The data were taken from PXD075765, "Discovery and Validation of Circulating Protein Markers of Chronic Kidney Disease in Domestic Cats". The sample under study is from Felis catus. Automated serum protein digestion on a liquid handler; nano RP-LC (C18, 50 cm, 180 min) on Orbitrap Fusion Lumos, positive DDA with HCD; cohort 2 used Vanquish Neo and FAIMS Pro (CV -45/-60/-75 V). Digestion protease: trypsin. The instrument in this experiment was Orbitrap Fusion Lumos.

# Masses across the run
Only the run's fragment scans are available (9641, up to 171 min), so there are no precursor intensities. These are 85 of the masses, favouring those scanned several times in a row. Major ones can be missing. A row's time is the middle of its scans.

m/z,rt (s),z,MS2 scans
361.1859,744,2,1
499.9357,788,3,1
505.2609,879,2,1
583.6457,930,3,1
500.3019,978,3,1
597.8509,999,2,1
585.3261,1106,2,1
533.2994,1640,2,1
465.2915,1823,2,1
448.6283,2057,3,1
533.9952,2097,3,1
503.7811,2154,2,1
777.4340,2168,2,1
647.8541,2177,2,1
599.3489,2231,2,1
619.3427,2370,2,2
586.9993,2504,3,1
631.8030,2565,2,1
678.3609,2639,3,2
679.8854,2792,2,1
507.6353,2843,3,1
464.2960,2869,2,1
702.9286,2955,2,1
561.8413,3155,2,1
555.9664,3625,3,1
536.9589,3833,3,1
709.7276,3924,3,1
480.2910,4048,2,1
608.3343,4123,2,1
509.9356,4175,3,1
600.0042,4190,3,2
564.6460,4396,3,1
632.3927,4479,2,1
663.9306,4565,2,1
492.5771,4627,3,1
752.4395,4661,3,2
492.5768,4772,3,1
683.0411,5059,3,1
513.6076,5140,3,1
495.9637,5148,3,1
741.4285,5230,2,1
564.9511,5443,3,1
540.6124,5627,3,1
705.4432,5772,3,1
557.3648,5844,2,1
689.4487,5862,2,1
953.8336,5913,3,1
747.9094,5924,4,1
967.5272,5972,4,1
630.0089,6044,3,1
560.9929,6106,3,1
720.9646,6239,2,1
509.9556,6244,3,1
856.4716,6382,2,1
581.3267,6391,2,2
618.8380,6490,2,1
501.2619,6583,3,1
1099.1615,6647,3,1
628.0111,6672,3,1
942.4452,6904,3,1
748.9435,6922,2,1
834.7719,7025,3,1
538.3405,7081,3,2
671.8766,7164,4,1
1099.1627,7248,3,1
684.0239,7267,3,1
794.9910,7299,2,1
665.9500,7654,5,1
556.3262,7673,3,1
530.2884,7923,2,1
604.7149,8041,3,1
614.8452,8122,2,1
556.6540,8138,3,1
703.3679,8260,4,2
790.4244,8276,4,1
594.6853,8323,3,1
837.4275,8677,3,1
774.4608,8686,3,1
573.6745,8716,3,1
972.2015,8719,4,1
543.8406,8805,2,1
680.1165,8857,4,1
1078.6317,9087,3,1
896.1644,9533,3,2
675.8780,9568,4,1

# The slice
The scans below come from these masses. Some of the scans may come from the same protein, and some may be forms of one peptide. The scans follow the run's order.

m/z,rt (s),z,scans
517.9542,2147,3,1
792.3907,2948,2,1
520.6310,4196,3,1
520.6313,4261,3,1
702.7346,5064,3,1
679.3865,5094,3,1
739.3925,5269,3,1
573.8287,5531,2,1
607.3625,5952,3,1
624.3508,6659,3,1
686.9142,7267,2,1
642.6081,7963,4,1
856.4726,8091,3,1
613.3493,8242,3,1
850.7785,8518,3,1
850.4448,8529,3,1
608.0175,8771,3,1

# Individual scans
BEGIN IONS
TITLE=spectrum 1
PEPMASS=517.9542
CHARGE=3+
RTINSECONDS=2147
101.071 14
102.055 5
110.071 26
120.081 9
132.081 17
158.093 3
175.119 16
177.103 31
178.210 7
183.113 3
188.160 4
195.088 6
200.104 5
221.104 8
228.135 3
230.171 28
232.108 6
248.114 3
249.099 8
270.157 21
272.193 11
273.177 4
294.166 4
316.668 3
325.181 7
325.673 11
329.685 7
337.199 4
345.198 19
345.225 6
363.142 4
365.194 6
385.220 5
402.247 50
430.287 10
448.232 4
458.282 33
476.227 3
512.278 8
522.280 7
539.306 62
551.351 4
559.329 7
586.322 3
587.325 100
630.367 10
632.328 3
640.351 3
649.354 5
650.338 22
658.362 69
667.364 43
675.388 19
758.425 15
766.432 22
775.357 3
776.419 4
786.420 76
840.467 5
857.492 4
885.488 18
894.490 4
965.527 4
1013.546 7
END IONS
ID: (tmt)-DIEAQVQHGGLR
Certainty: 0.99
Fragment ions:
175.119  y1
345.225  y3
402.247  y4
539.306  y5
270.157  y5++
667.364  y6
766.432  y7
894.490  y8
965.527  y9
345.198  b1
458.282  b2
587.325  b3
658.362  b4
786.420  b5
885.488  b6
1013.546  b7
158.093  y1-NH3
385.220  y4-NH3
522.280  y5-NH3
650.338  y6-NH3
325.673  y6-NH3++
640.351  b4-H2O
430.287  a2
559.329  a3
630.367  a4
758.425  a5
857.492  a6
512.278  p-NH3+++
195.088  int HG
200.104  int AQ
228.135  int QV
365.194  int VQH
101.071  imm Q
102.055  imm E
110.071  imm H
230.171  cleaved tag

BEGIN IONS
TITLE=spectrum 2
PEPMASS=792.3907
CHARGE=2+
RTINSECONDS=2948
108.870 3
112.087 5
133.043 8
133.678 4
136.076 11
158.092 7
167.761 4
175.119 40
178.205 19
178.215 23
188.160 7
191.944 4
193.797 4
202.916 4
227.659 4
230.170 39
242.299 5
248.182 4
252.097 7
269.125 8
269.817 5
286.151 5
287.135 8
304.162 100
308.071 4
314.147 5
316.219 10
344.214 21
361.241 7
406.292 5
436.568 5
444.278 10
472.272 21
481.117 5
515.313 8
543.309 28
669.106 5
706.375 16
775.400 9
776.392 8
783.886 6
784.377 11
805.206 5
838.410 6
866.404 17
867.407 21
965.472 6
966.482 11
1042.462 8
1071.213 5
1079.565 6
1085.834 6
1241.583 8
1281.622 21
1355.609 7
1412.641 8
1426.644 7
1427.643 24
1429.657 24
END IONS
ID: (tmt)-NQAYC(cam)VLSDER
Certainty: 0.99
Fragment ions:
175.119  y1
304.162  y2
344.214  b1
472.272  b2
543.309  b3
706.375  b4
866.404  b5
965.472  b6
158.092  y1-NH3
286.151  y2-H2O
287.135  y2-NH3
316.219  a1
444.278  a2
515.313  a3
838.410  a5
112.087  imm R-NH3
133.043  imm C(cam)
136.076  imm Y
230.170  cleaved tag

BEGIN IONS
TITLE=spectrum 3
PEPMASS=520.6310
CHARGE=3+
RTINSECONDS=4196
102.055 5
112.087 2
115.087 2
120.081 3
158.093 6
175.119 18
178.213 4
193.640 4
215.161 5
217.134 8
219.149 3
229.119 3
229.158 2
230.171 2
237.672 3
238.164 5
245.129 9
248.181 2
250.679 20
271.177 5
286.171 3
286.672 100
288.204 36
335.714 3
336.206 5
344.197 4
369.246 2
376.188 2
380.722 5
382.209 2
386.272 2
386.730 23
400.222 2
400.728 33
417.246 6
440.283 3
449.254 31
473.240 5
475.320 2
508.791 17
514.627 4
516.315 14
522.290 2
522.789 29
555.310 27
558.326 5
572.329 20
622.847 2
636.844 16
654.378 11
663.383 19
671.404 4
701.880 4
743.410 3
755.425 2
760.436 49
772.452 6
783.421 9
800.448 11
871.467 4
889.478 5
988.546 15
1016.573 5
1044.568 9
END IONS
ID: (tmt)-RADVEPFVELR
Certainty: 0.99
Fragment ions:
175.119  y1
288.204  y2
417.246  y3
516.315  y4
663.383  y5
760.436  y6
380.722  y6++
889.478  y7
988.546  y8
386.272  b1
193.640  b1++
229.158  b2++
286.672  b3++
671.404  b4
336.206  b4++
800.448  b5
400.728  b5++
449.254  b6++
1044.568  b7
522.789  b7++
636.844  b9++
158.093  y1-NH3
271.177  y2-NH3
400.222  y3-NH3
743.410  y6-NH3
871.467  y7-H2O
440.283  b2-NH3
555.310  b3-NH3
654.378  b4-NH3
783.421  b5-NH3
772.452  a5
1016.573  a7
514.627  p-H2O+++
217.134  int PF-CO
229.119  int VE
245.129  int PF
344.197  int PFV
376.188  int FVE
473.240  int VEPF
102.055  imm E
112.087  imm R-NH3
120.081  imm F
230.171  cleaved tag

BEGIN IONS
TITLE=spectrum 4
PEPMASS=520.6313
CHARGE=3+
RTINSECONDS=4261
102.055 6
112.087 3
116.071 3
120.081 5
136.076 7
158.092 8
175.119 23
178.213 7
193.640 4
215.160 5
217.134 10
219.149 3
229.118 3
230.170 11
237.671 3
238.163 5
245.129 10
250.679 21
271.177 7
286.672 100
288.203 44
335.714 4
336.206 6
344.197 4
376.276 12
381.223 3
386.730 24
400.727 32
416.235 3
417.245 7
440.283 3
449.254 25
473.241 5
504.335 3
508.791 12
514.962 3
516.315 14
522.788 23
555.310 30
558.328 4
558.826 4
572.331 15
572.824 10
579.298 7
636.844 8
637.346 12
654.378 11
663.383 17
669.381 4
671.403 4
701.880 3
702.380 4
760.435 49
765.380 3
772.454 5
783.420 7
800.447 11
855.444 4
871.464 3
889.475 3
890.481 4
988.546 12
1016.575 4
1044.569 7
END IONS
Same precursor as scan 3. Recurring here: that scan's y1, y2, y3, y4, y5, y6, y7 and y8.
ID: (tmt)-RADVEPFVELR
Certainty: 0.99
Fragment ions:
175.119  y1
288.203  y2
417.245  y3
516.315  y4
663.383  y5
760.435  y6
889.475  y7
988.546  y8
193.640  b1++
572.331  b3
286.672  b3++
671.403  b4
336.206  b4++
800.447  b5
400.727  b5++
449.254  b6++
1044.569  b7
522.788  b7++
636.844  b9++
158.092  y1-NH3
271.177  y2-NH3
871.464  y7-H2O
579.298  y10-NH3++
440.283  b2-NH3
555.310  b3-NH3
654.378  b4-NH3
783.420  b5-NH3
772.454  a5
1016.575  a7
217.134  int PF-CO
229.118  int VE
245.129  int PF
344.197  int PFV
473.241  int VEPF
102.055  imm E
112.087  imm R-NH3
120.081  imm F
230.170  cleaved tag
637.346  b9++ M+1
890.481  y7 M+1

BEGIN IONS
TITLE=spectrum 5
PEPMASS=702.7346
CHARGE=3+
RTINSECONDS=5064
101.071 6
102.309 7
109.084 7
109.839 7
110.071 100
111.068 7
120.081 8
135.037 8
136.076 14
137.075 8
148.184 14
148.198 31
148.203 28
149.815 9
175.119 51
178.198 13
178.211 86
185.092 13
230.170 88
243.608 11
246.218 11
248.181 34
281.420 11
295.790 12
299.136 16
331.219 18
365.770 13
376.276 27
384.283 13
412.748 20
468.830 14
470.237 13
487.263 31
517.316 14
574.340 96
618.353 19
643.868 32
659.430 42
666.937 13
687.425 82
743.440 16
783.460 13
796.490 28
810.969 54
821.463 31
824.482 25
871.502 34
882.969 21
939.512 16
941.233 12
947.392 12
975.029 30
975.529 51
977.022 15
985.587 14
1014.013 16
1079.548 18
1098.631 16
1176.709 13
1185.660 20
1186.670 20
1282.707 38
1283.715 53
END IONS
ID: (tmt)-TVSGIHPSNIQNLEVLR
Certainty: 0.99
Fragment ions:
175.119  y1
743.440  y6
871.502  y7
1098.631  y9
1185.660  y10
1282.707  y11
331.219  b1
517.316  b3
574.340  b4
687.425  b5
824.482  b6
412.748  b6++
618.353  b10++
659.430  a5
796.490  a6
299.136  int PSN
470.237  int NIQN
101.071  imm Q
110.071  imm H
230.170  cleaved tag
1186.670  y10 M+1
1283.715  y11 M+1

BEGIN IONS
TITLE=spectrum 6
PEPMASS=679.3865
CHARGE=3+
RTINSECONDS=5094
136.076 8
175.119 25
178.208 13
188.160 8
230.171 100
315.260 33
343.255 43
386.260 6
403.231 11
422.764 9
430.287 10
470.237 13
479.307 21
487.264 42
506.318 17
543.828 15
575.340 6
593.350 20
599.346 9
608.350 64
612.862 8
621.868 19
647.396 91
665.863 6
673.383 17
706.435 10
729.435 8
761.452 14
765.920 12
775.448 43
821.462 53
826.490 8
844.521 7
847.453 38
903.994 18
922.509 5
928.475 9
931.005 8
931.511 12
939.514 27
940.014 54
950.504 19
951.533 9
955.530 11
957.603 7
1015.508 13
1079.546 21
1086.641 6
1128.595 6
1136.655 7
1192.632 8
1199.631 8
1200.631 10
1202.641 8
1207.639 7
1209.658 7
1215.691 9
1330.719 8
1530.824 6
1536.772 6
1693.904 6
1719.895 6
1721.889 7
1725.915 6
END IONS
ID: (tmt)-IYSLDEELK(tmt)PSQR
Certainty: 0.99
Fragment ions:
175.119  y1
487.264  y4
844.521  y5
422.764  y5++
957.603  y6
479.307  y6++
1086.641  y7
543.828  y7++
1215.691  y8
608.350  y8++
1330.719  y9
665.863  y9++
1530.824  y11
765.920  y11++
1693.904  y12
847.453  y12++
343.255  b1
506.318  b2
593.350  b3
706.435  b4
821.462  b5
950.504  b6
1079.546  b7
1192.632  b8
775.448  b9++
470.237  y4-NH3
599.346  y8-H2O++
575.340  b3-H2O
922.509  b12-H2O++
315.260  a1
673.383  p-H2O+++
729.435  int EELK(tmt)
136.076  imm Y
230.171  cleaved tag

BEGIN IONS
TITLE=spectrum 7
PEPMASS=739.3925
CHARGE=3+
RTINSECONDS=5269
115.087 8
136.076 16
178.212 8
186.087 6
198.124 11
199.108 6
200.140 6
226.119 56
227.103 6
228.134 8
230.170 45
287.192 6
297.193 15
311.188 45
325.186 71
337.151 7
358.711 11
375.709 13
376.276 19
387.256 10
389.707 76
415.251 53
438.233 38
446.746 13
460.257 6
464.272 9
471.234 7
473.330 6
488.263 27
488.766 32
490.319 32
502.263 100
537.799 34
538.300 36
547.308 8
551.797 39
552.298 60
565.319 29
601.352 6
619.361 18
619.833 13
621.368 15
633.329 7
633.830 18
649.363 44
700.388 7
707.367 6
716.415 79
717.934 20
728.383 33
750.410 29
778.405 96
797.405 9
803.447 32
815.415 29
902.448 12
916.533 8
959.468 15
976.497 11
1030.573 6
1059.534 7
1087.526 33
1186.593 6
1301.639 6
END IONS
ID: (tmt)-SFTYSSGQVNLSPENK(tmt)
Certainty: 0.99
Fragment ions:
376.276  y1
490.319  y2
619.361  y3
716.415  y4
358.711  y4++
803.447  y5
916.533  y6
1030.573  y7
464.272  b2
565.319  b3
728.383  b4
815.415  b5
902.448  b6
959.468  b7
1087.526  b8
1186.593  b9
601.352  y3-H2O
547.308  b3-H2O
797.405  b5-H2O
700.388  a4
1059.534  a8
136.076  imm Y
230.170  cleaved tag

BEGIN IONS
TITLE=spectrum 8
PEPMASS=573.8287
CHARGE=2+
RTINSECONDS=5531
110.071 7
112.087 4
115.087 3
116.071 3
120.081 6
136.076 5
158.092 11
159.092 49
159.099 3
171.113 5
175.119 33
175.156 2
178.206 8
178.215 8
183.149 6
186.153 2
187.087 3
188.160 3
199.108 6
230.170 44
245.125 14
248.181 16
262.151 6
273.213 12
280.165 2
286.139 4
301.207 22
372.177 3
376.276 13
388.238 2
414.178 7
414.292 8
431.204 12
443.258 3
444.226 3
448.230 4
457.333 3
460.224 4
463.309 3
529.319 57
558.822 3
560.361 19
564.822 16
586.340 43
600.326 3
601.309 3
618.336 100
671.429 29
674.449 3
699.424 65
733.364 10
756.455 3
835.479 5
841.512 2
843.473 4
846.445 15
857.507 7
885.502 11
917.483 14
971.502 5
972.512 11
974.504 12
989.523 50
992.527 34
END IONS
ID: (tmt)-ALDGLWSR
Certainty: 0.99
Fragment ions:
175.119  y1
262.151  y2
448.230  y3
618.336  y5
733.364  y6
846.445  y7
301.207  b1
414.292  b2
529.319  b3
586.340  b4
699.424  b5
885.502  b6
158.092  y1-NH3
245.125  y2-NH3
431.204  y3-NH3
600.326  y5-H2O
601.309  y5-NH3
273.213  a1
671.429  a5
857.507  a6
564.822  p-H2O++
171.113  int GL
286.139  int LDG
444.226  int GLWS
112.087  imm R-NH3
159.092  imm W
230.170  cleaved tag

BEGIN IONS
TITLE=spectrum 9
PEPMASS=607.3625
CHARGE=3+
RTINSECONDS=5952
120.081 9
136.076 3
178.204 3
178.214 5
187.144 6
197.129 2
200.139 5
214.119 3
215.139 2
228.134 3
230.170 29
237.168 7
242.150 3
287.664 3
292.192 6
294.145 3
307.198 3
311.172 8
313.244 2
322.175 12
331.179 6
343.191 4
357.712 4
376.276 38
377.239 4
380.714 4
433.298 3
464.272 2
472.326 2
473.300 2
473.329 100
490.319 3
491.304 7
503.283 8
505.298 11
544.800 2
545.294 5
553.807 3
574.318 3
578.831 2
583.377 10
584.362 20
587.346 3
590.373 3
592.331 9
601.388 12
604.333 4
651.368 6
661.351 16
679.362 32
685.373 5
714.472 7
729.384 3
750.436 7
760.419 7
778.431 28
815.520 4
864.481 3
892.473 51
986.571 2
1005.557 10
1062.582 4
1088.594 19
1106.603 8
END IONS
ID: (tmt)-FQSSVNLTIQPK(tmt)
Certainty: 0.99
Fragment ions:
376.276  y1
473.329  y2
237.168  y2++
601.388  y3
714.472  y4
815.520  y5
377.239  b1
505.298  b2
592.331  b3
679.362  b4
778.431  b5
892.473  b6
1005.557  b7
1106.603  b8
583.377  y3-H2O
584.362  y3-NH3
574.318  b3-H2O
661.351  b4-H2O
760.419  b5-H2O
1088.594  b8-H2O
651.368  a4
750.436  a5
864.481  a6
187.144  int LT-CO
197.129  int LT-H2O
200.139  int NL-CO
214.119  int VN
215.139  int LT
228.134  int NL
242.150  int IQ
120.081  imm F
230.170  cleaved tag

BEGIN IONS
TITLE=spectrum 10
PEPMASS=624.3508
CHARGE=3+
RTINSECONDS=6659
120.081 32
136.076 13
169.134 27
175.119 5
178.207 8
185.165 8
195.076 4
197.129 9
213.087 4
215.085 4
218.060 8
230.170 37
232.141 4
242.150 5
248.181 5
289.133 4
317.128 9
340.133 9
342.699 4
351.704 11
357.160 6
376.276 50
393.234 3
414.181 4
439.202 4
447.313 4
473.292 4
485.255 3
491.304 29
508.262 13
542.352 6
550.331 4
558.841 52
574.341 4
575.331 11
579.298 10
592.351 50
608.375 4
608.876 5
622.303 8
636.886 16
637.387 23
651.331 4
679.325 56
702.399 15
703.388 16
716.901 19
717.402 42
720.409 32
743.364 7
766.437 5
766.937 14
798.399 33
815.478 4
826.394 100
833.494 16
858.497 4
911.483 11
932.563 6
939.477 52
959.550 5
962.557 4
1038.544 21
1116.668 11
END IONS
ID: (tmt)-YDNGFIVIQTDK(tmt)
Certainty: 0.99
Fragment ions:
376.276  y1
491.304  y2
592.351  y3
720.409  y4
833.494  y5
932.563  y6
393.234  b1
508.262  b2
622.303  b3
679.325  b4
826.394  b5
939.477  b6
1038.544  b7
473.292  y2-H2O
574.341  y3-H2O
702.399  y4-H2O
703.388  y4-NH3
351.704  y4-H2O++
815.478  y5-H2O
651.331  a4
798.399  a5
911.483  a6
242.150  int IQ
120.081  imm F
136.076  imm Y
230.170  cleaved tag

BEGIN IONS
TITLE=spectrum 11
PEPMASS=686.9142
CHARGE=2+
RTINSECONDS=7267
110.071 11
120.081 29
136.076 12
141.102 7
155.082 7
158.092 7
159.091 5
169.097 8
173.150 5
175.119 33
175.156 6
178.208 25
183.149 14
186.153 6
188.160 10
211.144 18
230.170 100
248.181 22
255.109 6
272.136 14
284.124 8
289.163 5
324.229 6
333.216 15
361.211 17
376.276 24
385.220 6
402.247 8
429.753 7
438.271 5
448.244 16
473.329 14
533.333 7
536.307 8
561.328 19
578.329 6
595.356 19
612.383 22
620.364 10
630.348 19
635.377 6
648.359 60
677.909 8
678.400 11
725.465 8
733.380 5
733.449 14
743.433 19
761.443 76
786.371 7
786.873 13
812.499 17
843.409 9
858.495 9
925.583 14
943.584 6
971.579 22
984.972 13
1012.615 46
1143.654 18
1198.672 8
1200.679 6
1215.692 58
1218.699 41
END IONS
ID: (tmt)-MSLSLPLINR
Certainty: 0.99
Fragment ions:
175.119  y1
289.163  y2
402.247  y3
612.383  y5
725.465  y6
812.499  y7
925.583  y8
1012.615  y9
361.211  b1
448.244  b2
561.328  b3
648.359  b4
761.443  b5
858.495  b6
971.579  b7
158.092  y1-NH3
272.136  y2-NH3
385.220  y3-NH3
595.356  y5-NH3
630.348  b4-H2O
743.433  b5-H2O
333.216  a1
533.333  a3
620.364  a4
733.449  a5
943.584  a7
677.909  p-H2O++
678.400  p-NH3++
183.149  int LP-CO
211.144  int LP
324.229  int LPL
438.271  int PLIN
230.170  cleaved tag

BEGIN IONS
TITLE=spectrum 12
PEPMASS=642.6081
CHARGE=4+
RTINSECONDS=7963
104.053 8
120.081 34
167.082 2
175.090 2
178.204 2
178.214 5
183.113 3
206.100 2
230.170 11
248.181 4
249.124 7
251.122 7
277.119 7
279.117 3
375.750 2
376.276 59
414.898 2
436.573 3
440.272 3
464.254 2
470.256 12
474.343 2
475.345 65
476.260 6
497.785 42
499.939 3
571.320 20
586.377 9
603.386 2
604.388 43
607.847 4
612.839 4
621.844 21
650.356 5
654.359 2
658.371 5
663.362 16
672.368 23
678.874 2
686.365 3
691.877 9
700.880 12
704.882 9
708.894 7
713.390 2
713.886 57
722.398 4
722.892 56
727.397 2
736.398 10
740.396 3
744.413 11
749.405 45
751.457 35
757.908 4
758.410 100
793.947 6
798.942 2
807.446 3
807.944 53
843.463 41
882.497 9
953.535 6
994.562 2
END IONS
ID: (tmt)-YK(tmt)EDFTTTAVAMFEVK(tmt)
Certainty: 0.99
Fragment ions:
376.276  y1
475.345  y2
604.388  y3
751.457  y4
882.497  y5
953.535  y6
375.750  b2++
440.272  b3++
994.562  b4
497.785  b4++
571.320  b5++
621.844  b6++
672.368  b7++
722.892  b8++
758.410  b9++
807.944  b10++
843.463  b11++
586.377  y3-H2O
749.405  b9-H2O++
798.942  b10-H2O++
249.124  int FT
251.122  int MF-CO
277.119  int FE
279.117  int MF
104.053  imm M
120.081  imm F
230.170  cleaved tag

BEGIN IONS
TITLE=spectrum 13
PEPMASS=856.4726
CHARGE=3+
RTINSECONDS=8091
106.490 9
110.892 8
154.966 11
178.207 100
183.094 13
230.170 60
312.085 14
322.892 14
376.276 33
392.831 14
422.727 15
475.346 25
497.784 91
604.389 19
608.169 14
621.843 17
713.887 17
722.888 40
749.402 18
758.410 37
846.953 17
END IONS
Same neutral mass as scan 12, in a different charge state, but 2 min later. Recurring here: scan 12's b4++, b6++, b8++, b9++, y1, y2 and y3.
ID: (tmt)-YK(tmt)EDFTTTAVAMFEVK(tmt)
Certainty: 0.99
Fragment ions:
376.276  y1
475.346  y2
604.389  y3
713.887  y11++
497.784  b4++
621.843  b6++
722.888  b8++
758.410  b9++
749.402  b9-H2O++
230.170  cleaved tag

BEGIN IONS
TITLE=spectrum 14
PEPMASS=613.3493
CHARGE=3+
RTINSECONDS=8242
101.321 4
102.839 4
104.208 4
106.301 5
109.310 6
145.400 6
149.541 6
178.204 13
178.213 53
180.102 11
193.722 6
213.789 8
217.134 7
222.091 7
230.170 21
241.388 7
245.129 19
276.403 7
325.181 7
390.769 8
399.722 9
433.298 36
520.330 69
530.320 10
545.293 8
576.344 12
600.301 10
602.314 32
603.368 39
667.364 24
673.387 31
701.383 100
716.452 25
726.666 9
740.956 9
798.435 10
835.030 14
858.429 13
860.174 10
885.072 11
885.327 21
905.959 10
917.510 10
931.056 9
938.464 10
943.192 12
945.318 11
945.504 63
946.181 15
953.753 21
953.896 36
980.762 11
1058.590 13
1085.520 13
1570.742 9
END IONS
ID: (tmt)-WEGVPFILM(ox)SGK(tmt)
Certainty: 0.99
Fragment ions:
433.298  y2
520.330  y3
667.364  y4
545.293  b2
602.314  b3
701.383  b4
798.435  b5
945.504  b6
1058.590  b7
603.368  y4-CH4SO
325.181  y4-H2O++
716.452  y5-CH4SO
673.387  a4
917.510  a6
230.170  cleaved tag

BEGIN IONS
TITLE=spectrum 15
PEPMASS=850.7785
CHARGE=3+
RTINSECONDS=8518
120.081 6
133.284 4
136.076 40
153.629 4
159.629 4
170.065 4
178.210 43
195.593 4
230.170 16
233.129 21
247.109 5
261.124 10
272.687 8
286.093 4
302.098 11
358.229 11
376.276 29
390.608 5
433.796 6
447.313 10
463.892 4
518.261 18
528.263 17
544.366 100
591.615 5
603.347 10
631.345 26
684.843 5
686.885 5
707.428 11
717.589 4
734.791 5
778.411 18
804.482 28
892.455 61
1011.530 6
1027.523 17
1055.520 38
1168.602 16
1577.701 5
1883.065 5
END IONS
ID: (tmt)-QC(cam)IFNYLIN(deam)GEYPYPAK(tmt) isolated at M+1
Certainty: 0.90
Fragment ions:
376.276  y1
447.313  y2
544.366  y3
272.687  y3++
707.428  y4
804.482  y5
358.229  b1
518.261  b2
631.345  b3
778.411  b4
892.455  b5
1055.520  b6
1168.602  b7
603.347  a3
1027.523  a6
233.129  int YP-CO
261.124  int YP
302.098  int N(deam)GE
120.081  imm F
136.076  imm Y
230.170  cleaved tag

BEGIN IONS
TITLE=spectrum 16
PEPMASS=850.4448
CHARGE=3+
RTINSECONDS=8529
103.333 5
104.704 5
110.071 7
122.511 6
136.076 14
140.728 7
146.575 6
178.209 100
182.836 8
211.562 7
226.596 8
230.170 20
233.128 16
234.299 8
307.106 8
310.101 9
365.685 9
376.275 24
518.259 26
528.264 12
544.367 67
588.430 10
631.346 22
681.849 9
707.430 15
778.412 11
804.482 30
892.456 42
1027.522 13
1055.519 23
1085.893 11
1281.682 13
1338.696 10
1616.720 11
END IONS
ID: (tmt)-QC(cam)IFNYLIN(deam)GEYPYPAK(tmt)
Certainty: 0.90
Fragment ions:
376.275  y1
544.367  y3
707.430  y4
804.482  y5
518.259  b2
631.346  b3
778.412  b4
892.456  b5
1055.519  b6
1281.682  b8
1027.522  a6
136.076  imm Y
230.170  cleaved tag

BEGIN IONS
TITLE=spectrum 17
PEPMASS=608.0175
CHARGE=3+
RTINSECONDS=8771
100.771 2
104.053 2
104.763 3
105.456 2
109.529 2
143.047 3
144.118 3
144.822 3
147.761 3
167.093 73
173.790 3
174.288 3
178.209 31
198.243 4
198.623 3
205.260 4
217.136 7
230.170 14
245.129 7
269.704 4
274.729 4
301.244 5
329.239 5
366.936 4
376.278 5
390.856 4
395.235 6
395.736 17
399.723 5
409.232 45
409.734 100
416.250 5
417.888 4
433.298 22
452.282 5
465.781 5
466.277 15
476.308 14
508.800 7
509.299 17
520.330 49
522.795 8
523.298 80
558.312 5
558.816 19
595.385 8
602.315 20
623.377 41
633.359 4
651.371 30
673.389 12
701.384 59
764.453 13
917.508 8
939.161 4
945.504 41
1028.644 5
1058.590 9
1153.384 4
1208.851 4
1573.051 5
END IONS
Against scan 14, the neutral mass is about 16.00 Da lighter. The peaks in common include that scan's b3, b4, b6, b7, y2 and y3. Shifted by that mass: scan 14's y4 to 651.371.
ID: (tmt)-WEGVPFILMSGK(tmt)
Certainty: 0.99
Fragment ions:
376.278  y1
433.298  y2
520.330  y3
651.371  y4
764.453  y5
416.250  b1
602.315  b3
701.384  b4
945.504  b6
1058.590  b7
633.359  y4-H2O
673.389  a4
917.508  a6
104.053  imm M
230.170  cleaved tag

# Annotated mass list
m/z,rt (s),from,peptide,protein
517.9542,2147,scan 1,(tmt)-DIEAQVQHGGLR,H6PD
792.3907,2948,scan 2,(tmt)-NQAYC(cam)VLSDER,H6PD
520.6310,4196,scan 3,(tmt)-RADVEPFVELR,PPBP
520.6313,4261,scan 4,(tmt)-RADVEPFVELR,PPBP
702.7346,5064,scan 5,(tmt)-TVSGIHPSNIQNLEVLR,PPBP
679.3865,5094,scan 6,(tmt)-IYSLDEELK(tmt)PSQR,Anaphylatoxin-like domain-containing protein (A0ABI7X0R5)
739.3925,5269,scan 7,(tmt)-SFTYSSGQVNLSPENK(tmt),Anaphylatoxin-like domain-containing protein (A0ABI7X0R5)
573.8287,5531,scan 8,(tmt)-ALDGLWSR,H6PD
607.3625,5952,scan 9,(tmt)-FQSSVNLTIQPK(tmt),Anaphylatoxin-like domain-containing protein (A0ABI7X0R5)
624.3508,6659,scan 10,(tmt)-YDNGFIVIQTDK(tmt),Anaphylatoxin-like domain-containing protein (A0ABI7X0R5)
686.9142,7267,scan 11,(tmt)-MSLSLPLINR,H6PD
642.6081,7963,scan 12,(tmt)-YK(tmt)EDFTTTAVAMFEVK(tmt),Anaphylatoxin-like domain-containing protein (A0ABI7X0R5)
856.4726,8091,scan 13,(tmt)-YK(tmt)EDFTTTAVAMFEVK(tmt),Anaphylatoxin-like domain-containing protein (A0ABI7X0R5)
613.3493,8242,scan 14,(tmt)-WEGVPFILM(ox)SGK(tmt),H6PD
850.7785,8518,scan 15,(tmt)-QC(cam)IFNYLIN(deam)GEYPYPAK(tmt) isolated at M+1,Sushi domain-containing protein (A0ABI7ZLC8)
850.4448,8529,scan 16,(tmt)-QC(cam)IFNYLIN(deam)GEYPYPAK(tmt),Sushi domain-containing protein (A0ABI7ZLC8)
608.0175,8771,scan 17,(tmt)-WEGVPFILMSGK(tmt),H6PD

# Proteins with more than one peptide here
- Scans 1, 2, 8, 11, 14 and 17: 5 peptides of Hexose-6-phosphate dehydrogenase/glucose 1-dehydrogenase (H6PD, A0ABI8AH70). These scans cover residues 291-302, 392-399, 517-528, 543-553 and 898-907 of its 960 residues.
- Scans 3, 4 and 5: 2 peptides of C-X-C motif chemokine (PPBP, A0ABI7X6W7). These scans cover residues 39-49 and 55-71 of its 115 residues.
- Scans 6, 7, 9, 10, 12 and 13: 5 peptides of Anaphylatoxin-like domain-containing protein (A0ABI7X0R5). These scans cover residues 99-126, 157-168, 181-193 and 241-256 of its 336 residues.